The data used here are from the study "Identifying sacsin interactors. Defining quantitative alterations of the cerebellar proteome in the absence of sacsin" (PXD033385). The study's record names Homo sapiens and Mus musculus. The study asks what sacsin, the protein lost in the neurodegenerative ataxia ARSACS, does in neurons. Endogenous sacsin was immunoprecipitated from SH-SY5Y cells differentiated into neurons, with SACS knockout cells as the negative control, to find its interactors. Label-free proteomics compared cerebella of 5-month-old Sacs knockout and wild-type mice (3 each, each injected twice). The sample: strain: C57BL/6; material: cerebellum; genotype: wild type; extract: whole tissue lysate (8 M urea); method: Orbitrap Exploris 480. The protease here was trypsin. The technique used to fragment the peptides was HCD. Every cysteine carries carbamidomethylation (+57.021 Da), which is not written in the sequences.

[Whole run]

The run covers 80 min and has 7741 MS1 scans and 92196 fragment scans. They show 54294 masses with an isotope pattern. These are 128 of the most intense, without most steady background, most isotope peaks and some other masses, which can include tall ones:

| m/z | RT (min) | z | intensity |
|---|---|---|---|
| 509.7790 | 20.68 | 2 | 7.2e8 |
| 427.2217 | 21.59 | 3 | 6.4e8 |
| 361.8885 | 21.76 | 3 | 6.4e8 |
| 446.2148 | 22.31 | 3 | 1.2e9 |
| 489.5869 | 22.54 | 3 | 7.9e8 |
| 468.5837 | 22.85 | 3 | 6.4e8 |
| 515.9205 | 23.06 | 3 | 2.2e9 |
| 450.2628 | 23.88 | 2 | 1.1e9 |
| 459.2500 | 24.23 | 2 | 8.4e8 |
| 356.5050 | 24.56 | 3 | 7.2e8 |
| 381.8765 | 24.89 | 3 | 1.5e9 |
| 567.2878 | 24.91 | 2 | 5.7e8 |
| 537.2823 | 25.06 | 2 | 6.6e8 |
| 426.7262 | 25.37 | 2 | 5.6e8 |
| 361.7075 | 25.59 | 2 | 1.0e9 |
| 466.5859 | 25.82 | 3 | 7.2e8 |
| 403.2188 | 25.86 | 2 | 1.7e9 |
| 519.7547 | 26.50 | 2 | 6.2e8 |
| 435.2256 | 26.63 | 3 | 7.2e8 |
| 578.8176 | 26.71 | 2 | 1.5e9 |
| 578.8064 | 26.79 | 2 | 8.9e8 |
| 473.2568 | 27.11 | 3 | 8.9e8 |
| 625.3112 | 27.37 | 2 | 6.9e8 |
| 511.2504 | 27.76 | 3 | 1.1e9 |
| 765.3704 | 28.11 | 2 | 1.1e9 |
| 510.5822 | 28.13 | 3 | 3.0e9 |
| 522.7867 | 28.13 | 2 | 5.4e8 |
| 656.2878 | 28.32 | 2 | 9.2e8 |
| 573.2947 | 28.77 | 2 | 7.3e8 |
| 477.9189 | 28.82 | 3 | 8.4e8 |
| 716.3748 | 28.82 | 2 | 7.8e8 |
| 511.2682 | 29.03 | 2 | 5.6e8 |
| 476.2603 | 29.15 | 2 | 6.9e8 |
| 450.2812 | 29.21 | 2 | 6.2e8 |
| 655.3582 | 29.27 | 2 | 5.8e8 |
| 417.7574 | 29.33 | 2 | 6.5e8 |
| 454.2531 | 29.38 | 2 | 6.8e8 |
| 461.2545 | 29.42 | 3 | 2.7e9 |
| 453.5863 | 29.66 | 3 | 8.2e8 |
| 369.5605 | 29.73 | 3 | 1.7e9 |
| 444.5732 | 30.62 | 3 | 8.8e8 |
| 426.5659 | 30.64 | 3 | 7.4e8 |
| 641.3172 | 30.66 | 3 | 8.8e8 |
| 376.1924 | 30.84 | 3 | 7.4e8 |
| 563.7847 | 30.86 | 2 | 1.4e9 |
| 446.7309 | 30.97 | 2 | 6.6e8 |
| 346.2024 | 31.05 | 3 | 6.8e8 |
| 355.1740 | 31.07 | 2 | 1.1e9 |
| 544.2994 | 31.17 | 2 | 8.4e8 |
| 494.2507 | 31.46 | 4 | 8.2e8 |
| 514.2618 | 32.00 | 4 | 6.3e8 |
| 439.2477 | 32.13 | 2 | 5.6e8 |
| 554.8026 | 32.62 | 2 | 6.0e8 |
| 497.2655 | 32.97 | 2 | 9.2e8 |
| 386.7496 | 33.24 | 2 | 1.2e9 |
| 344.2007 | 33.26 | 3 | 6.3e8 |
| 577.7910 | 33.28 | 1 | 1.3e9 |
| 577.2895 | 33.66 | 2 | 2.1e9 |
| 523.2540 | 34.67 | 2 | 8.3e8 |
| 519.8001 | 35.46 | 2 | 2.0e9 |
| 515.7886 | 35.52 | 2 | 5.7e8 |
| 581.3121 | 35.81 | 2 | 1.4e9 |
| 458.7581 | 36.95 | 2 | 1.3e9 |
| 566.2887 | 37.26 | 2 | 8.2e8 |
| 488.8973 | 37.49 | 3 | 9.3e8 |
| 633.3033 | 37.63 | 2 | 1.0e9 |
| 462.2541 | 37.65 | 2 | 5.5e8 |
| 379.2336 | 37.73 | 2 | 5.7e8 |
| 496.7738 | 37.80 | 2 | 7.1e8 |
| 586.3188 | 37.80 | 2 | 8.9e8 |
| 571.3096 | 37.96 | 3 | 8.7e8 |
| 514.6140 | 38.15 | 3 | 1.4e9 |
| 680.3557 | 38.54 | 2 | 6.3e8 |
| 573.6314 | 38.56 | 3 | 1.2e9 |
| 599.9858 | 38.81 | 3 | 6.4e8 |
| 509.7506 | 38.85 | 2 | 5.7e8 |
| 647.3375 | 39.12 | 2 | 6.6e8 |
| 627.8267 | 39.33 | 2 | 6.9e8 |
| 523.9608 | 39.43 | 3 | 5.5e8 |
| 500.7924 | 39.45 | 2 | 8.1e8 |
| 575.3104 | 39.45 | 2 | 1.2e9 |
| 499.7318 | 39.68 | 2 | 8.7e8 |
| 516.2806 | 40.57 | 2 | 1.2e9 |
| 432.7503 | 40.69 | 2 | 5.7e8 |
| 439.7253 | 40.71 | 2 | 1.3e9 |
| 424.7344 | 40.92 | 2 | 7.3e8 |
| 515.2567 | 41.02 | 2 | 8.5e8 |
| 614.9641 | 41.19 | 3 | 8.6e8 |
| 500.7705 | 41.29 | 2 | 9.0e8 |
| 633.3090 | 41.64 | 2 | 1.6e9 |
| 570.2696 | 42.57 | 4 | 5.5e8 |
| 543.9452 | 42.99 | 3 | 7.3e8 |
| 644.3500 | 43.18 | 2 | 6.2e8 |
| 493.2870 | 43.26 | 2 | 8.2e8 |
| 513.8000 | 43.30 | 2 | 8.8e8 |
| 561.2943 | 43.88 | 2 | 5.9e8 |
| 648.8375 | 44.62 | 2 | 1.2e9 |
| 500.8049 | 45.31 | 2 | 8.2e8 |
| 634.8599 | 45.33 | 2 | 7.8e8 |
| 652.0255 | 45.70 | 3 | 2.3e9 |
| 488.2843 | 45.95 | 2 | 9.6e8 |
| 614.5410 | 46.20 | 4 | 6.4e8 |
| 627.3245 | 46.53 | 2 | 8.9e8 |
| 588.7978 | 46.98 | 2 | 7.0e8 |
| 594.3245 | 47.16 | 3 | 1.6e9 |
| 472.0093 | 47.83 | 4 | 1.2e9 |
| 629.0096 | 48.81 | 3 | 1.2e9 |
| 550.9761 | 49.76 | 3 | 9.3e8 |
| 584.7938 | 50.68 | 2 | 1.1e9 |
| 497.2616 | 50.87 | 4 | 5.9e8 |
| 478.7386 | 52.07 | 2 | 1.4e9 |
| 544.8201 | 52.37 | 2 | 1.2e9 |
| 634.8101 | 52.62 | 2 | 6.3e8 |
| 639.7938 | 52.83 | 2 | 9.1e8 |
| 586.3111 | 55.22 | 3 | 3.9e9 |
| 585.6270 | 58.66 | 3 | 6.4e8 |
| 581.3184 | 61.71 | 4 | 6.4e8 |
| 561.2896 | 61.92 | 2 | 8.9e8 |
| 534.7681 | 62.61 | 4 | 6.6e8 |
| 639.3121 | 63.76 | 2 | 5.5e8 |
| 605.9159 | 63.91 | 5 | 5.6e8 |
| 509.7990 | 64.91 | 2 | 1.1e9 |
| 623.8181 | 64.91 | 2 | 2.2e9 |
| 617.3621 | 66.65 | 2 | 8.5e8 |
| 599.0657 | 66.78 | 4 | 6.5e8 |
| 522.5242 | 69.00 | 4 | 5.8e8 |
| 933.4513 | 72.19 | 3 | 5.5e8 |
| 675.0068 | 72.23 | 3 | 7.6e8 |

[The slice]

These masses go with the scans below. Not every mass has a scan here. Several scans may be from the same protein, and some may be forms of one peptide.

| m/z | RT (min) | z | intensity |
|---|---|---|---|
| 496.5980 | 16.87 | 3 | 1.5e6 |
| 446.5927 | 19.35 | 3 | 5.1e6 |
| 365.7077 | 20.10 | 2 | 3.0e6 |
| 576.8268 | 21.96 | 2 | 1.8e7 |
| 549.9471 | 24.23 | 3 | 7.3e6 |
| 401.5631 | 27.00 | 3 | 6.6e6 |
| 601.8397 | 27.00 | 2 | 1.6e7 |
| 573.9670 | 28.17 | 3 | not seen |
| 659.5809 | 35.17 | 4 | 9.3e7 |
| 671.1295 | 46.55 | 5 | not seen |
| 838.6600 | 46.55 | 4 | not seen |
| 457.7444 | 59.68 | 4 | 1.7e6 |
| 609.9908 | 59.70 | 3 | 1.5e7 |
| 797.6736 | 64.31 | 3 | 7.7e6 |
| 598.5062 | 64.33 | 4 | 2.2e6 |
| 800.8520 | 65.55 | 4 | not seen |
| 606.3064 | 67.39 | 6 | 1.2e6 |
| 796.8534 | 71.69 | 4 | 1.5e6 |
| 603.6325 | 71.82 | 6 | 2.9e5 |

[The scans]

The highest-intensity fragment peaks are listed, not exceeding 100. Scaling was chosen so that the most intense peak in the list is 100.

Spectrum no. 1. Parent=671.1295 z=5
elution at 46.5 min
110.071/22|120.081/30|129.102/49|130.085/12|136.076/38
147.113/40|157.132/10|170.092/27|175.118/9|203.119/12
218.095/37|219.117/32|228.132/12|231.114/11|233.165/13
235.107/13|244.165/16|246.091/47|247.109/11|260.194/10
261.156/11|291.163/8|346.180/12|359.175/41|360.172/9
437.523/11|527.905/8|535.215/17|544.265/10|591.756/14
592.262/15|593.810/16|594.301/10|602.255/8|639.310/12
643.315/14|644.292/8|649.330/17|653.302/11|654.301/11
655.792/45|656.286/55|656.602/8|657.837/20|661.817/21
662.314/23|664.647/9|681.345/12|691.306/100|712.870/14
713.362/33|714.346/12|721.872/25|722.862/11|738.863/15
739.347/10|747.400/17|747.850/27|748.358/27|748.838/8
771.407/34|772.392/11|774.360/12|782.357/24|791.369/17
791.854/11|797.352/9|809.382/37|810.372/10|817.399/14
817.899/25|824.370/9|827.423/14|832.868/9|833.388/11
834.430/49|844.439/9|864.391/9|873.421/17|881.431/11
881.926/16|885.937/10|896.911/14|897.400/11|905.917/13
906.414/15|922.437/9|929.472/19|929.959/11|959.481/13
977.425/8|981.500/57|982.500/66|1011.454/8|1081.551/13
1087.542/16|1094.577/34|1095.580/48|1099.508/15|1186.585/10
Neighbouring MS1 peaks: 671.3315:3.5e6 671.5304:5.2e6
Sequences that fit:
* RHCAYEHDIQALSTQVQQVQDDGQRLQK | 90%
Protein: Spectrin beta chain (Sptbn2, Q68FG2)
Matched peaks: b11^2 (691.306), y1-H2O (129.102), b10^2 (655.792), y1 (147.113), immonium Y (136.076), y13^2 (771.407), y12-NH3^2 (713.362), b12^2 iso1 (748.358), b12^2 (747.850), y12^2 (721.872), b13-H2O^2 (782.357), immonium H (110.071), y11^2 (657.837), y16^2 (929.472), y11-NH3^2 (649.330), b8^2 (535.215), b13^2 (791.369), y10^2 (593.810), y9 (1087.542), b15^2 iso1 (906.414), b9^2 iso1 (592.262), b15-H2O^2 (896.911), b9^2 (591.756), y12-H2O^2 (712.870), y7-NH3 (827.423), y8 (959.481), b15^2 (905.917), y1-NH3 (130.085), b14-NH3^2 (833.388), b15-NH3^2 (897.400), b10^3 (437.523), b12-NH3^2 (739.347), b14-H2O^2 (832.868), b13^3 (527.905)

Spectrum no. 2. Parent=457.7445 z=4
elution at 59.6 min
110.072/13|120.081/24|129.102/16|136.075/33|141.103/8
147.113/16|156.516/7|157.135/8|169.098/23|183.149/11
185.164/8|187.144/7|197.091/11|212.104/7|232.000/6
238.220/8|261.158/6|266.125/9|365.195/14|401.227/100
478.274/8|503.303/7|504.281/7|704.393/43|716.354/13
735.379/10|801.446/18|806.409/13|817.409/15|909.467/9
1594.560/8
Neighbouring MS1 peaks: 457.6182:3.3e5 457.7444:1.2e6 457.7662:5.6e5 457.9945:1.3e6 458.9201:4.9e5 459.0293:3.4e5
Sequences that fit:
* HQVLEQALADYAQTIK | 90%
Protein: Spectrin beta chain (Sptbn2, Q68FG2)
Matched peaks: immonium Y (136.075), y1-H2O (129.102), y1 (147.113), b3 (365.195), immonium H (110.072), b7 (806.409), b6 (735.379), b2 (266.125), y8 (909.467), b4 (478.274)

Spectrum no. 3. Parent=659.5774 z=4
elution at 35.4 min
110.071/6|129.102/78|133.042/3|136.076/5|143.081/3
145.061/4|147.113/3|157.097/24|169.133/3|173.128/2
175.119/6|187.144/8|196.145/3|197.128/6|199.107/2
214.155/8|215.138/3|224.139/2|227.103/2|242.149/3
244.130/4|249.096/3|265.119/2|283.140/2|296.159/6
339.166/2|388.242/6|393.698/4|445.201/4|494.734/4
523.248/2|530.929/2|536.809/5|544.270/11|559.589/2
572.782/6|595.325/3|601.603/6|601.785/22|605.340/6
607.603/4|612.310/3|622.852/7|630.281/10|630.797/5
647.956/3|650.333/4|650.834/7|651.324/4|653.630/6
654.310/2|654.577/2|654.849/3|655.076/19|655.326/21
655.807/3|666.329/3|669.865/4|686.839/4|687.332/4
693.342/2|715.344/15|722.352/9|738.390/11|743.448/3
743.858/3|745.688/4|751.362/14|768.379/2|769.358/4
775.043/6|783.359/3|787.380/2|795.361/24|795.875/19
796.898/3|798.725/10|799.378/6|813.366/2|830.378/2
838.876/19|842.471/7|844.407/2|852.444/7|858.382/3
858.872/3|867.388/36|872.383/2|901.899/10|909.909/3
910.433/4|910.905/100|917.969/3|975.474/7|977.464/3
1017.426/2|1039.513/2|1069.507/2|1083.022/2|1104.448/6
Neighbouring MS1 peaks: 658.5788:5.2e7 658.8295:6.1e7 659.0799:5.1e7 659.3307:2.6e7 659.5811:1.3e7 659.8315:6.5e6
Sequences that fit:
* QLAASSQDMIDHEHPESTRLTIR | 99%
Protein: Spectrin beta chain (Sptbn2, Q68FG2)
Matched peaks: prec-NH3^4 (655.326), prec-H2O^4 (655.076), y19^3 (751.362), y12^2 (738.390), y21^3 (798.725), y18^3 (722.352), a2 (214.155), y16^2 (975.474), y14^2 (852.444), y1 (175.119), y20^3 (775.043), y10^2 (605.340), immonium H (110.071), b3-NH3 (296.159), y9^2 (536.809), y11^2 (669.865), b2 (242.149), y15^2 (917.969), y15^3 (612.310), y17^2 (1039.513), b2-H2O (224.139), y17^3 (693.342), y13-NH3^2 (787.380), y18^2 (1083.022)

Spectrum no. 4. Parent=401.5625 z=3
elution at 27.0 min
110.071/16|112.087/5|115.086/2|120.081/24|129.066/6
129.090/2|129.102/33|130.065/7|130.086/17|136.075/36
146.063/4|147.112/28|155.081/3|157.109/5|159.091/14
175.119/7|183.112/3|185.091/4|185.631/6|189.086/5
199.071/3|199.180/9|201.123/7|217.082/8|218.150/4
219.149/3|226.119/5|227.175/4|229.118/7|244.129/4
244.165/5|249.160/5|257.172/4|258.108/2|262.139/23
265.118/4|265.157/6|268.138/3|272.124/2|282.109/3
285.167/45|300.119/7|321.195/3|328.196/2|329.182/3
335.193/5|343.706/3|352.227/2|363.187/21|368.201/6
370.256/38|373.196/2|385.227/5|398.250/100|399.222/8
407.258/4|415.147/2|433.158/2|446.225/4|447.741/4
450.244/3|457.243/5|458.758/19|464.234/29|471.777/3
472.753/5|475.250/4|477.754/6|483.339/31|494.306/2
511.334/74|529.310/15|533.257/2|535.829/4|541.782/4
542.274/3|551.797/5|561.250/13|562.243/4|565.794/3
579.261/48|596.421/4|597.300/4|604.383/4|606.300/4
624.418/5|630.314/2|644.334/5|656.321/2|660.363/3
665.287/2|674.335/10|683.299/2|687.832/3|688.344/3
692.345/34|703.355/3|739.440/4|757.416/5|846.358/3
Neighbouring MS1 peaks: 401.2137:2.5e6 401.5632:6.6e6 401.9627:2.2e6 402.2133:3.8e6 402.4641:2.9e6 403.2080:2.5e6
Sequences that fit:
* RQLLLDTTDK | 99%
Protein: Spectrin beta chain (Sptbn2, Q68FG2)
Matched peaks: b3 (398.250), b4 (511.334), y5 (579.261), b2 (285.167), a3 (370.256), y6 (692.345), y1-H2O (129.102), a4 (483.339), y4 (464.234), y1 (147.112), y2 (262.139), y3 (363.187), y1-NH3 (130.086), y5-H2O (561.250), y6-H2O (674.335), internal LL-CO (199.180), internal DT (217.082), internal LD (229.118), internal LD-CO (201.123), internal DT-CO (189.086), b5 (624.418), immonium R-NH3 (112.087), a2 (257.172), y4-H2O (446.225), b6 (739.440), y2-H2O (244.129), internal LL (227.175), a5 (596.421), internal DT-H2O (199.071), b2-NH3 (268.138), internal DTTD (433.158), b4-NH3 (494.306)

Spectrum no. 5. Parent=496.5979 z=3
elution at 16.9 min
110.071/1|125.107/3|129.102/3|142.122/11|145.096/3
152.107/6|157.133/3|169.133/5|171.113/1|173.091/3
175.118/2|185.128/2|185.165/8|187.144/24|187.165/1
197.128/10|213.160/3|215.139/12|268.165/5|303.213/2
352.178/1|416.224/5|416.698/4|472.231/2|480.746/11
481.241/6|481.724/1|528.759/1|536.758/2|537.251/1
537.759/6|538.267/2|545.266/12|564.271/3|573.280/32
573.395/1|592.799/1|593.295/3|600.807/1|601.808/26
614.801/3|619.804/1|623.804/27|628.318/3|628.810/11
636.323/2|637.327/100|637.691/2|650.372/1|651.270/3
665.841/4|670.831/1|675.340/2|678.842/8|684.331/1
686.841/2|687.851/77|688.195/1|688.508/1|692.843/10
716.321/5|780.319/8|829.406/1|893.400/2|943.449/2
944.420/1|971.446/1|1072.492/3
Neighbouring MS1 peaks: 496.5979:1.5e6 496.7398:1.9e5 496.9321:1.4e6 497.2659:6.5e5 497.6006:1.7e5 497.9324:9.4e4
Sequences that fit:
* LTALEERENERK | 99%
Protein: Spectrin beta chain (Sptbn2, Q68FG2)
Matched peaks: y10^2 (637.327), y11^2 (687.851), y9^2 (601.808), a2 (187.144), y8^2 (545.266), b2 (215.139), y7^2 (480.746), y10-NH3^2 (628.810), b2-H2O (197.128), y11-H2O^2 (678.842), b3-H2O (268.165), y6^2 (416.224), internal AL-CO (157.133), internal TA-CO (145.096), b10^2 (593.295), y8-NH3 (1072.492), y10-H2O^2 (628.318), y1-H2O (129.102), internal TA (173.091), internal AL (185.128), y5 (675.340), y2 (303.213), y7-NH3^2 (472.231), y7-NH3 (943.449), y8-NH3^2 (536.758), y9-H2O^2 (592.799)

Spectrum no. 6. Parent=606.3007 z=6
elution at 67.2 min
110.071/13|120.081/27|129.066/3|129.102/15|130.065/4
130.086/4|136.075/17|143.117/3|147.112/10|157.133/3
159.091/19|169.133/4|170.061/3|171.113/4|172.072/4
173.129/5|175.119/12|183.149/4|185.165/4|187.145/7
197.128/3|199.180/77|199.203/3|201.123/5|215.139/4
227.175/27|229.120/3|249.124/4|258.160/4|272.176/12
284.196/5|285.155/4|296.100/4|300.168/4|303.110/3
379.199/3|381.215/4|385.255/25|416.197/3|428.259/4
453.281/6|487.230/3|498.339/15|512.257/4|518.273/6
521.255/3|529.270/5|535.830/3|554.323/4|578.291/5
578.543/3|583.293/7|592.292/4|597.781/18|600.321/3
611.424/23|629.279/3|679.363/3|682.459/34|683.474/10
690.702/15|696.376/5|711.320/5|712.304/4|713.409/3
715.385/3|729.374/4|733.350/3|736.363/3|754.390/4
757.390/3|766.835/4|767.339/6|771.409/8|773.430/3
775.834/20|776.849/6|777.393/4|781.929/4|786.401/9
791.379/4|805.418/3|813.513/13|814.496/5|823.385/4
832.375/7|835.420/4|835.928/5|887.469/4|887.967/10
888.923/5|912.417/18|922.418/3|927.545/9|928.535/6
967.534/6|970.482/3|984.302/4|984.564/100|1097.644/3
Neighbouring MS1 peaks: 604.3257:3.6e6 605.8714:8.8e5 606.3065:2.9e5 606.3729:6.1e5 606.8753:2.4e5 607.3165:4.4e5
Sequences that fit:
* EQHQFHRDVEDEILWVTERLPM[Oxidation]ASSLEHGK | 90%
Protein: Spectrin beta chain (Sptbn2, Q68FG2)
Matched peaks: immonium F (120.081), b12^2 (775.834), immonium W (159.091), y1-H2O (129.102), immonium H (110.071), y1 (147.112), y14^2 (786.401), b13^2 (832.375), b12-H2O^2 iso1 (767.339), y15^2 (835.928), b11^2 (711.320), b14^2 (888.923), b12-H2O^2 (766.835), y14-H2O^2 (777.393), b13-H2O^2 (823.385), y1-NH3 (130.086), y7^2 (379.199), y7 (757.390)
Another precursor seems to contribute: LIGNMALLPIR, 2+, precursor 605.87. Ions: y1 (175.119), b2 (227.175), b3 (284.196), y3 (385.255), y4 (498.339), b6 (600.321), y5 (611.424), b7 (713.409), y8 (927.545), y9 (984.564)

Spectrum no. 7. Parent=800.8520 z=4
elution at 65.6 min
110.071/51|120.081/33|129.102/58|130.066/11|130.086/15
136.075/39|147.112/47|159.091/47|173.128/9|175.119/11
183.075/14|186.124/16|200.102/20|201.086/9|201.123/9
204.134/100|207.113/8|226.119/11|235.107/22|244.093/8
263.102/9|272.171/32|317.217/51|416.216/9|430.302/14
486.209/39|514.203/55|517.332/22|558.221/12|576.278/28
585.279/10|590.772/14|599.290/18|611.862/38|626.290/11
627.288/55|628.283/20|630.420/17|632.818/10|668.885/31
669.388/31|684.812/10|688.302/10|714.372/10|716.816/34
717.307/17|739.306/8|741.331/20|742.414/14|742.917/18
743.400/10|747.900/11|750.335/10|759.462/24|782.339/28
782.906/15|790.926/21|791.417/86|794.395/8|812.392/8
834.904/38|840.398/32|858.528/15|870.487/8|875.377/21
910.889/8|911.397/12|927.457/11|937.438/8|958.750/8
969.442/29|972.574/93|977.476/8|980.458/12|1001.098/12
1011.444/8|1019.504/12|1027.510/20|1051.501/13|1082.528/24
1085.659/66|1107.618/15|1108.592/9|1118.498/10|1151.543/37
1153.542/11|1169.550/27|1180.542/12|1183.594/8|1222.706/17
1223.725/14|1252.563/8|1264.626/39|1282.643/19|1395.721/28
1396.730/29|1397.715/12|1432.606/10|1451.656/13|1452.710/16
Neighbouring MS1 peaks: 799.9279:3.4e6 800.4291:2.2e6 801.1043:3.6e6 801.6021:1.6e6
Sequences that fit:
* AQQFYRDAAEAEAWMGEQELHM[Oxidation]MGQEK | 55%
* AQQFYRDAAEAEAWMGEQELHMM[Oxidation]GQEK | 40%
These differ only in where the modification sits.
Protein: Spectrin beta chain (Sptbn2, Q68FG2)
Matched peaks (top candidate): y1-H2O (129.102), immonium H (110.071), immonium W (159.091), y1 (147.112), immonium Y (136.075), y12^2 (716.816), immonium F (120.081), y13^2 (782.339), y14^2 (875.377), b2 (200.102), y18^3 (717.307), y1-NH3 (130.086), b2-NH3 (183.075), b10^2 (590.772), b9 (1051.501), b13 (1451.656), b8 (980.458), y15^2 iso1 (911.397), y25^3 (1001.098), b10 (1180.542), b11^2 (626.290), y2-NH3^2 (130.066), y13-CH4SO^2 (750.335), y12 (1432.606), y12-CH4SO^2 (684.812), y9 (1118.498), y11^2 (688.302), b6 (794.395), y15^2 (910.889), y6 (739.306)
Another precursor seems to contribute: DFNHINVELSLLGK, 2+, precursor 799.93. Ions: y2 (204.134), b2 (263.102), y3 (317.217), y4 (430.302), b4 (514.203), y5 (517.332), b5 (627.288), y6 (630.420), b6 (741.331), y7 (759.462), b7 (840.398), y8 (858.528), b8 (969.442), y9 (972.574), b9 (1082.528), y10 (1085.659), y11 (1222.706), b11 (1282.643), b12 (1395.721)

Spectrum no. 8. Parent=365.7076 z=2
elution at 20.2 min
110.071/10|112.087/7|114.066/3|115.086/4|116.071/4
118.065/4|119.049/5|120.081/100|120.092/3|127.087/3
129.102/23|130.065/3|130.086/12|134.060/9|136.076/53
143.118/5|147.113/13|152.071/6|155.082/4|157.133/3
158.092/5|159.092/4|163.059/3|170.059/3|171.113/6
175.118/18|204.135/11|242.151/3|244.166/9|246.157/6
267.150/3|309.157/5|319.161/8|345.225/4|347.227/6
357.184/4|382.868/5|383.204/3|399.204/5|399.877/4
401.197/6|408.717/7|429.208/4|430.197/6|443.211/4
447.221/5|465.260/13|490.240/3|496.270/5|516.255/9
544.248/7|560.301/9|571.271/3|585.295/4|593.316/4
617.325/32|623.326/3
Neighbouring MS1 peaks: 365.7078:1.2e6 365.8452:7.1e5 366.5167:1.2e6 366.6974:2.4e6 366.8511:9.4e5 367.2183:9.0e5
Sequences that fit:
* LGLQDGK | 95%
Protein: Spectrin beta chain (Sptbn2, Q68FG2)
Matched peaks: y6 (617.325), y1-H2O (129.102), y1 (147.113), y1-NH3 (130.086), y2 (204.135), y5 (560.301), y3 (319.161), b2 (171.113), y4-NH3 (430.197), y4 (447.221), a2 (143.118), y4-H2O (429.208)

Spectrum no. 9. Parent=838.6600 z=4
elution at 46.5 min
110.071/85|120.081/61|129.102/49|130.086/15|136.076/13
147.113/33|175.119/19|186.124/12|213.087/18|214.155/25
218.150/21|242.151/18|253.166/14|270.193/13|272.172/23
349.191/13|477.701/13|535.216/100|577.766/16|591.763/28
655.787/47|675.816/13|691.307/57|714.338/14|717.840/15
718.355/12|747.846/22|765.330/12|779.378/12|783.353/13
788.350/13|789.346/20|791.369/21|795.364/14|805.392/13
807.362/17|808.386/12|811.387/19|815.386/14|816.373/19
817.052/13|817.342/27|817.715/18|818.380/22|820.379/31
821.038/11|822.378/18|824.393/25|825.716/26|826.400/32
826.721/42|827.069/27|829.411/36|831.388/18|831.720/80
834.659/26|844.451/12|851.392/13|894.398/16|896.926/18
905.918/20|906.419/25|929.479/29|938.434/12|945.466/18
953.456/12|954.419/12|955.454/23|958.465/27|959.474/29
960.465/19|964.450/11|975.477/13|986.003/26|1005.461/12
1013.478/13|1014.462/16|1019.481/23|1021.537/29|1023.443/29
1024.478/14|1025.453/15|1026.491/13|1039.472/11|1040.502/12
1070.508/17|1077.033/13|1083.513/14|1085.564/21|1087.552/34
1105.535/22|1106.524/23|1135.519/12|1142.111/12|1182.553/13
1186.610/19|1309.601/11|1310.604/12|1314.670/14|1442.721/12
The same neutral mass as scan 1, in a different charge state and at about the same time. Shared peaks include scan 1's b11^2, b12^2, b13^2, b15^2, y1, y8, y9 and y16^2.
Sequences that fit:
* RHCAYEHDIQALSTQVQQVQDDGQRLQK | 99%
Protein: Spectrin beta chain (Sptbn2, Q68FG2)
Matched peaks: b8^2 (535.216), immonium H (110.071), b11^2 (691.307), y1-H2O (129.102), b10^2 (655.787), y9 (1087.552), y1 (147.113), y18^2 (1021.537), y8 (959.474), y16^2 (929.479), b9^2 (591.763), b6 (817.342), y17^2 (986.003), b15^2 iso1 (906.419), b17^2 (1019.481), b16^2 (955.454), b12^2 (747.846), y19^2 (1085.564), b13^2 (791.369), a6 (789.346), b15^2 (905.918), y10 (1186.610), b15-H2O^2 (896.926), y9-NH3 (1070.508), y1-NH3 (130.086), b18^2 (1083.513), y11 (1314.670), immonium Y (136.076), b26^3 (1026.491), y19-NH3^2 (1077.033), b7^2 (477.701), y12 (1442.721), y20^2 (1142.111), b7 (954.419), y7 (844.451)

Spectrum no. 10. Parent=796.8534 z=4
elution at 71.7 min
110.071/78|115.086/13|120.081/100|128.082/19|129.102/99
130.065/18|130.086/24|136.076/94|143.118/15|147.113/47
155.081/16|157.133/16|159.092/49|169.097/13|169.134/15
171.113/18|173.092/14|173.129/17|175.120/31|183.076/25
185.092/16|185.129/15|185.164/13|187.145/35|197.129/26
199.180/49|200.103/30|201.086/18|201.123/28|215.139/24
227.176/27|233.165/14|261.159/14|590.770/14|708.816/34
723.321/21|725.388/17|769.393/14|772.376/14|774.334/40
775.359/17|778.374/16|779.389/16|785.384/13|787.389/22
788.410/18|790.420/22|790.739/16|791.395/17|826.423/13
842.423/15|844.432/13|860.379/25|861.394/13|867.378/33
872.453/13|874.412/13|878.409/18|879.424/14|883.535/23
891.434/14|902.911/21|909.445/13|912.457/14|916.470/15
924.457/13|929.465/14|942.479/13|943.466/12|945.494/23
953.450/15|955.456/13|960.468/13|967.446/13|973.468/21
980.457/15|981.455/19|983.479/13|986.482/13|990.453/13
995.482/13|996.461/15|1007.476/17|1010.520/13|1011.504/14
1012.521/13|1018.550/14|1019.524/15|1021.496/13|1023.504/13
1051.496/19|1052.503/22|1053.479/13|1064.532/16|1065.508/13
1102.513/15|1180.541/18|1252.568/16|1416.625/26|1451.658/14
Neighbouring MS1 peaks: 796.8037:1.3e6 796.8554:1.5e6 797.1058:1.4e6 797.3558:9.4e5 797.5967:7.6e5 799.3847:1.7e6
Sequences that fit:
* AQQFYRDAAEAEAWMGEQELHMMGQEK | 99%
Protein: Spectrin beta chain (Sptbn2, Q68FG2)
Matched peaks: immonium F (120.081), y1-H2O (129.102), immonium Y (136.076), immonium H (110.071), immonium W (159.092), y1 (147.113), y13^2 (774.334), y12^2 (708.816), y14^2 (867.378), b2 (200.103), y12 (1416.625), b2-NH3 (183.076), y7 (860.379), y1-NH3 (130.086), b9 iso1 (1052.503), y6 (723.321), y8 (973.468), b9 (1051.496), b10 (1180.541), y9 (1102.513), b8 (980.457), b10^2 (590.770), b13 (1451.658), y8-H2O (955.456), a9 (1023.504)

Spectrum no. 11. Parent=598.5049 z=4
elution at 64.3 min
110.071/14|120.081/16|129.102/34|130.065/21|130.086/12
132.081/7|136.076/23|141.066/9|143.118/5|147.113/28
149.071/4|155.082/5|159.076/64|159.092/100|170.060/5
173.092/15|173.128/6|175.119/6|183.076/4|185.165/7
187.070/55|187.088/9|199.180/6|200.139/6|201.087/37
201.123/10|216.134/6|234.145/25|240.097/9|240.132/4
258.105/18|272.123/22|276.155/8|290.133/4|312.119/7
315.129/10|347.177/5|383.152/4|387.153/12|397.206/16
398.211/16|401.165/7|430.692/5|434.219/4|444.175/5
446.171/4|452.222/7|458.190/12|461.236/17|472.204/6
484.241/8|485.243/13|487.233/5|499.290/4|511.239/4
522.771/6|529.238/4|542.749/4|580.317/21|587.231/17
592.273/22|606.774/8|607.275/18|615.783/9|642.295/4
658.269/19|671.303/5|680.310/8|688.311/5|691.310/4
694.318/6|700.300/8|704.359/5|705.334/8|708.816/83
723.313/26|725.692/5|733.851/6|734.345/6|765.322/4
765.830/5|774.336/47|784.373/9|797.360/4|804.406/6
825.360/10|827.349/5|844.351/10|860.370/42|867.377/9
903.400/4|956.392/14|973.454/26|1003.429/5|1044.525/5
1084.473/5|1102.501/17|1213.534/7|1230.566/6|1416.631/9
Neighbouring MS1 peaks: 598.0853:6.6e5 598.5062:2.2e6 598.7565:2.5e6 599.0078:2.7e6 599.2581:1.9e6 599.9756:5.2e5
Compared with scan 10, this peptide measures about 793.39 Da lighter. The peaks in common include that scan's y6, y7, y8, y9, y12, y12^2, y13^2 and y14^2. Shifted by that mass: scan 10's b9 to 258.105 (b3 here), b10 to 387.153 (b4 here), b13 to 658.269 (b7 here).
Sequences that fit:
* DAAEAEAWMGEQELHMMGQEK | 99%
Protein: Spectrin beta chain (Sptbn2, Q68FG2)
Matched peaks: immonium W (159.092), y12^2 (708.816), a2 (159.076), b2 (187.070), y13^2 (774.336), y7 (860.370), internal AE (201.087), y1-H2O (129.102), y1 (147.113), y6 (723.313), y8 (973.454), y5 (592.273), internal AAE (272.123), b7 (658.269), b3 (258.105), y10-NH3^2 (607.275), b6 (587.231), y9 (1102.501), y4 (461.236), internal AE-CO (173.092), immonium H (110.071), y1-NH3 (130.086), b4 (387.153), b5 (458.190), internal GEQ (315.129), b8 (844.351), y12 (1416.631), b3-H2O (240.097), y10^2 (615.783), y14^2 (867.377), y11^2 (680.310), y12-NH3^2 (700.300), y2 (276.155), y10-H2O^2 (606.774), y10-NH3 (1213.534), internal AEAE (401.165), y10 (1230.566), y9-H2O (1084.473), y13-NH3^2 (765.830), y11-H2O^2 (671.303), y7^2 (430.692), y8^2 (487.233), internal GEQE (444.175), y9-H2O^2 (542.749), internal MGEQ (446.171), y13-H2O^2 (765.322), internal AE-H2O (183.076)

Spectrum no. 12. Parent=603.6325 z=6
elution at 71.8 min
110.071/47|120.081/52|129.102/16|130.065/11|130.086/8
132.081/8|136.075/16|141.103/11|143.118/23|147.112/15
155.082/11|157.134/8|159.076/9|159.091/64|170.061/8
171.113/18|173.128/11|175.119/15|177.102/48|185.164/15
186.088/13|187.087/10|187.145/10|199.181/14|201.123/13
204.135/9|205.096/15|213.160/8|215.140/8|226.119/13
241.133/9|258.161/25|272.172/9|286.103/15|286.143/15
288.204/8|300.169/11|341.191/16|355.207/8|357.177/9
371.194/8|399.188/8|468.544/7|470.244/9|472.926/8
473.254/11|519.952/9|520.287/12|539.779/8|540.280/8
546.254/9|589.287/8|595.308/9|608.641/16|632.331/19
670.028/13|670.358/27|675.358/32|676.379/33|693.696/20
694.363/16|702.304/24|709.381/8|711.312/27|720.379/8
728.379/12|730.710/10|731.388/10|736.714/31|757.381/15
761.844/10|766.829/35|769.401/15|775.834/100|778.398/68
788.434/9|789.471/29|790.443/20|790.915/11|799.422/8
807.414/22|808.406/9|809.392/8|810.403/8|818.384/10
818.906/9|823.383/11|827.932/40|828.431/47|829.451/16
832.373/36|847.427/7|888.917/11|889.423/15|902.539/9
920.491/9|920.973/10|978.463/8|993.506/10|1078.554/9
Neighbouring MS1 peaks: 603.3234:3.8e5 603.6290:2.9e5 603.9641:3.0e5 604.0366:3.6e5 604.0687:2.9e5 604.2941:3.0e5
Against scan 6, the neutral mass is about 16.01 Da lighter. Recurring here: scan 6's b11^2, b12^2, b13^2, b14^2, y1 and y7. Moved by the same mass, divided by the ion's charge: that scan's y14^2 to 778.398, y15^2 to 827.932.
Sequences that fit:
* EQHQFHRDVEDEILWVTERLPMASSLEHGK | 90%
Protein: Spectrin beta chain (Sptbn2, Q68FG2)
Matched peaks: b12^2 (775.834), y14^2 (778.398), immonium W (159.091), immonium F (120.081), immonium H (110.071), y8 (828.431), y15^2 (827.932), b13^2 (832.373), b12-H2O^2 (766.829), b11^2 (711.312), y6 (670.358), b11-H2O^2 (702.304), y1-H2O (129.102), y3 (341.191), y14-H2O^2 (769.401), y1 (147.112), y7 (757.381), b14^2 iso1 (889.423), internal VT (201.123), b14^2 (888.917), internal LW (300.169), internal VT-CO (173.128), y16^2 (920.973), internal AS (159.076), y2 (204.135), y8-H2O (810.403), y1-NH3 (130.086)

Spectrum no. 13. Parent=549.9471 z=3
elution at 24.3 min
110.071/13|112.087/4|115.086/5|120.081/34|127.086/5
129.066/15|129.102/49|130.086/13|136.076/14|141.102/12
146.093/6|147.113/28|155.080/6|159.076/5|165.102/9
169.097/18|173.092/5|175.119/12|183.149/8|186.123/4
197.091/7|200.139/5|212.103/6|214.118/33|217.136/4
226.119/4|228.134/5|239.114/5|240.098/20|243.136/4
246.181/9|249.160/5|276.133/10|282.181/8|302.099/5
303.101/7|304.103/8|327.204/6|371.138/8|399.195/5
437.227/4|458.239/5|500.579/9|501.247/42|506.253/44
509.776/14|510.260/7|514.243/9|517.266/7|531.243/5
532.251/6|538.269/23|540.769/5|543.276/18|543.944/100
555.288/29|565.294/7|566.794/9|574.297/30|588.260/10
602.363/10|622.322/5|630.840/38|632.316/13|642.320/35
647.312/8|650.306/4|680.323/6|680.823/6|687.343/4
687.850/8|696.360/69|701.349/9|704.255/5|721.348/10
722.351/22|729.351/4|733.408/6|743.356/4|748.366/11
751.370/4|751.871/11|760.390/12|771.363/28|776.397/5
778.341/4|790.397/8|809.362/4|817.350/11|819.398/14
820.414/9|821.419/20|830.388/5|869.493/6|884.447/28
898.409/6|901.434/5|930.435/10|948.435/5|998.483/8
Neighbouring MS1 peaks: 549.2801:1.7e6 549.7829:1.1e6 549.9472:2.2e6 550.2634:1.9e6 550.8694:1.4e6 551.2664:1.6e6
Sequences that fit:
* QQMLEREMAVREK | 99%
Protein: Spectrin beta chain (Sptbn2, Q68FG2)
Matched peaks: prec-H2O^3 (543.944), y11^2 (696.360), y1-H2O (129.102), b4 (501.247), y10^2 (630.840), y9^2 (574.297), y1 (147.113), b2-NH3 (240.098), y8^2 (509.776), y1-NH3 (130.086), y12^2 (760.390), y12-NH3^2 (751.871), y5 (602.363), b3-NH3 (371.138), y11-NH3^2 (687.850), y9-H2O^2 (565.294), b7-NH3 (898.409), y6 (733.408), b2-H2O (239.114), y10-NH3^2 (622.322), immonium R-NH3 (112.087), b12^2 (751.370)

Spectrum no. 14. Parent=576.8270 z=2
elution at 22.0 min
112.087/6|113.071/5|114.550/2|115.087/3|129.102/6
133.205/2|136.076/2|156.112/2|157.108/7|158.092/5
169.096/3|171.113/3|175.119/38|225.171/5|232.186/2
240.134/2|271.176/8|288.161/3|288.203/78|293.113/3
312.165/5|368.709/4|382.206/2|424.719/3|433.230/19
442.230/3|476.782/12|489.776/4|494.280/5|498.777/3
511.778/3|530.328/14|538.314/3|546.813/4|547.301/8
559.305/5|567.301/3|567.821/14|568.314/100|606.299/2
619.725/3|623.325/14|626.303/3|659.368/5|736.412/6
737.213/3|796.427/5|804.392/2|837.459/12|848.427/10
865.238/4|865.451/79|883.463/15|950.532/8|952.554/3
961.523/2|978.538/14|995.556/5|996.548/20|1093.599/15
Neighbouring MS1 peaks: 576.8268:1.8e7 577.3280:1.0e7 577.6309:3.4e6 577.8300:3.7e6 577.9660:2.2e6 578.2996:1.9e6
Sequences that fit:
* RLSHELELR | 99%
Protein: Spectrin beta chain (Sptbn2, Q68FG2)
Matched peaks: prec-NH3^2 (568.314), b7 (865.451), y2 (288.203), y1 (175.119), y8 (996.548), b7^2 (433.230), y7 (883.463), b5 (623.325), prec-H2O^2 (567.821), y4 (530.328), b8 (978.538), a7 (837.459), b7-NH3 (848.427), y2-NH3 (271.176), y1-H2O (157.108), b6 (736.412), immonium R-NH3 (112.087), y1-NH3 (158.092), y6 (796.427), y5 (659.368), b4 (494.280), b5^2 (312.165), b6^2 (368.709), b8^2 (489.776), y8^2 (498.777), y7^2 (442.230), b7-NH3^2 (424.719), b5-NH3 (606.299)

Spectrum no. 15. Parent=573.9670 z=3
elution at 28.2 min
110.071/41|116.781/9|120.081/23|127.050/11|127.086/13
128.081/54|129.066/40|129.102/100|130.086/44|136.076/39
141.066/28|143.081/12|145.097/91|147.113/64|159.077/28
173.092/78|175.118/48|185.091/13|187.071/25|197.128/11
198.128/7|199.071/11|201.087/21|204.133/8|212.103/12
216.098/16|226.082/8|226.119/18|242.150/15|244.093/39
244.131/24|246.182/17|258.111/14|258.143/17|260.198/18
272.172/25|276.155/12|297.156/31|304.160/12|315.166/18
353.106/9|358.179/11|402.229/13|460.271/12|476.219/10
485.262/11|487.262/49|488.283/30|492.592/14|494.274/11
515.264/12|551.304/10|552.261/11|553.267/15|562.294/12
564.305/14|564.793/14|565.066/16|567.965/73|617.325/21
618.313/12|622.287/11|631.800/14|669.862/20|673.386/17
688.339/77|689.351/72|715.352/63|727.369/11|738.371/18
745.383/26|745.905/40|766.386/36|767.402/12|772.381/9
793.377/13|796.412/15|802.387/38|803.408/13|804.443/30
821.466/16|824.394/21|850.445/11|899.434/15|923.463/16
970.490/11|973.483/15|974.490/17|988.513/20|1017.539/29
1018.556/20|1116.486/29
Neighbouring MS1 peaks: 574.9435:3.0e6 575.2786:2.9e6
Sequences that fit:
* QTLPRGPAPSPMPQSR | 99%
Protein: Spectrin beta chain (Sptbn2, Q68FG2)
Matched peaks: prec-H2O^3 (567.965), y13^2 (689.351), y6 (715.352), y4 (487.262), y1 (175.118), y14^2 (745.905), y7 (802.387), b8-NH3 (804.443), y4^2 (244.131), b12^2 (617.325), b10-NH3 (988.513), internal GPA (226.119), b8 (821.466), y15^2 (796.412), y8 (899.434), b8-H2O^2 (402.229), y5 (618.313), b2-H2O (212.103), y9 (970.490), y6^2 (358.179), b10-H2O^2 (494.274)

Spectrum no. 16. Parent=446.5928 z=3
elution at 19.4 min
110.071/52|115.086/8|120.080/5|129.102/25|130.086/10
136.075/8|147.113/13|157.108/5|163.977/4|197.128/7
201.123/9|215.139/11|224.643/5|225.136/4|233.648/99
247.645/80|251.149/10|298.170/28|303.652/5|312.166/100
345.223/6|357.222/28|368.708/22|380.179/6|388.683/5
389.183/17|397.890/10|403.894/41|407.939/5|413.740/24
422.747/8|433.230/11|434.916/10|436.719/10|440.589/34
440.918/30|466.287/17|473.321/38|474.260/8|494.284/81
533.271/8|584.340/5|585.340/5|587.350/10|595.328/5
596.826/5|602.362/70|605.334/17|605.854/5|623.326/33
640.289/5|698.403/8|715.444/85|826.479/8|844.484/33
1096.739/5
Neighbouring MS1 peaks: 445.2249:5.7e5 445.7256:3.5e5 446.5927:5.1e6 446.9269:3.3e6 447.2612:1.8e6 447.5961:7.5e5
Against scan 14, the neutral mass is about 185.12 Da heavier. The peaks in common include scan 14's b4, b5, b5^2, b6^2 and b7^2. Shifted by that mass: that scan's y2 to 473.321 (y4 here), y4 to 715.444 (y6 here), y5 to 844.484 (y7 here).
Sequences that fit:
* RLSHELELRGK | 99%
Protein: Spectrin beta chain (Sptbn2, Q68FG2)
Matched peaks: b5^2 (312.166), y6 (715.444), b4 (494.284), b4^2 (247.645), y5 (602.362), immonium H (110.071), y4 (473.321), prec-H2O^3 (440.589), y7 (844.484), b5 (623.326), prec-NH3^3 (440.918), b3 (357.222), y1-H2O (129.102), y7-H2O^2 (413.740), b6^2 (368.708), a4 (466.287), y1 (147.113), b7^2 (433.230), y1-NH3 (130.086), internal LS (201.123), y7^2 (422.747), y7-H2O (826.479), a5 (595.328), y5-NH3 (585.340), b5-NH3^2 (303.652)

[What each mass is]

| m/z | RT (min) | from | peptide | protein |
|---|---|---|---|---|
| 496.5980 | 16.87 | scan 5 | LTALEERENERK | Sptbn2 |
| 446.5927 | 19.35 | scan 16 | RLSHELELRGK | Sptbn2 |
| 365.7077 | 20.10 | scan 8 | LGLQDGK | Sptbn2 |
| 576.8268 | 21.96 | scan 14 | RLSHELELR | Sptbn2 |
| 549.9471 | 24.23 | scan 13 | QQMLEREMAVREK | Sptbn2 |
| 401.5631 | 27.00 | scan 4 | RQLLLDTTDK | Sptbn2 |
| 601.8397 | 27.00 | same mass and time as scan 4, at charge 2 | RQLLLDTTDK | Sptbn2 |
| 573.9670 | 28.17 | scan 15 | QTLPRGPAPSPMPQSR | Sptbn2 |
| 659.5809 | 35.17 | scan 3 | QLAASSQDMIDHEHPESTRLTIR | Sptbn2 |
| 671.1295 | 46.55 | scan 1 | RHCAYEHDIQALSTQVQQVQDDGQRLQK | Sptbn2 |
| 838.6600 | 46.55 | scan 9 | RHCAYEHDIQALSTQVQQVQDDGQRLQK | Sptbn2 |
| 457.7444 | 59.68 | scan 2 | HQVLEQALADYAQTIK | Sptbn2 |
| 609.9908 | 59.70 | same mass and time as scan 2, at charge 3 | HQVLEQALADYAQTIK | Sptbn2 |
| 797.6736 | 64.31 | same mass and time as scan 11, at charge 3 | DAAEAEAWMGEQELHMMGQEK | Sptbn2 |
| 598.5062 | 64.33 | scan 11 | DAAEAEAWMGEQELHMMGQEK | Sptbn2 |
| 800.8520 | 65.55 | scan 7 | AQQFYRDAAEAEAWMGEQELHM[Oxidation]MGQEK (site uncertain) | Sptbn2 |
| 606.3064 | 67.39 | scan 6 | EQHQFHRDVEDEILWVTERLPM[Oxidation]ASSLEHGK | Sptbn2 |
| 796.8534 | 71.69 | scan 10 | AQQFYRDAAEAEAWMGEQELHMMGQEK | Sptbn2 |
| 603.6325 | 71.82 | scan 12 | EQHQFHRDVEDEILWVTERLPMASSLEHGK | Sptbn2 |

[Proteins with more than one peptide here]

- Scans 1, 2, 3, 4, 5, 6, 7, 8, 9, 10, 11, 12, 13, 14, 15 and 16: 13 peptides of Spectrin beta chain (Sptbn2, Q68FG2). These scans cover residues 1425-1437, 1489-1518, 1572-1582, 1590-1616, 1630-1668, 1841-1868, 1900-1909, 2075-2086, 2183-2198 and 2298-2304 of its 2388 residues.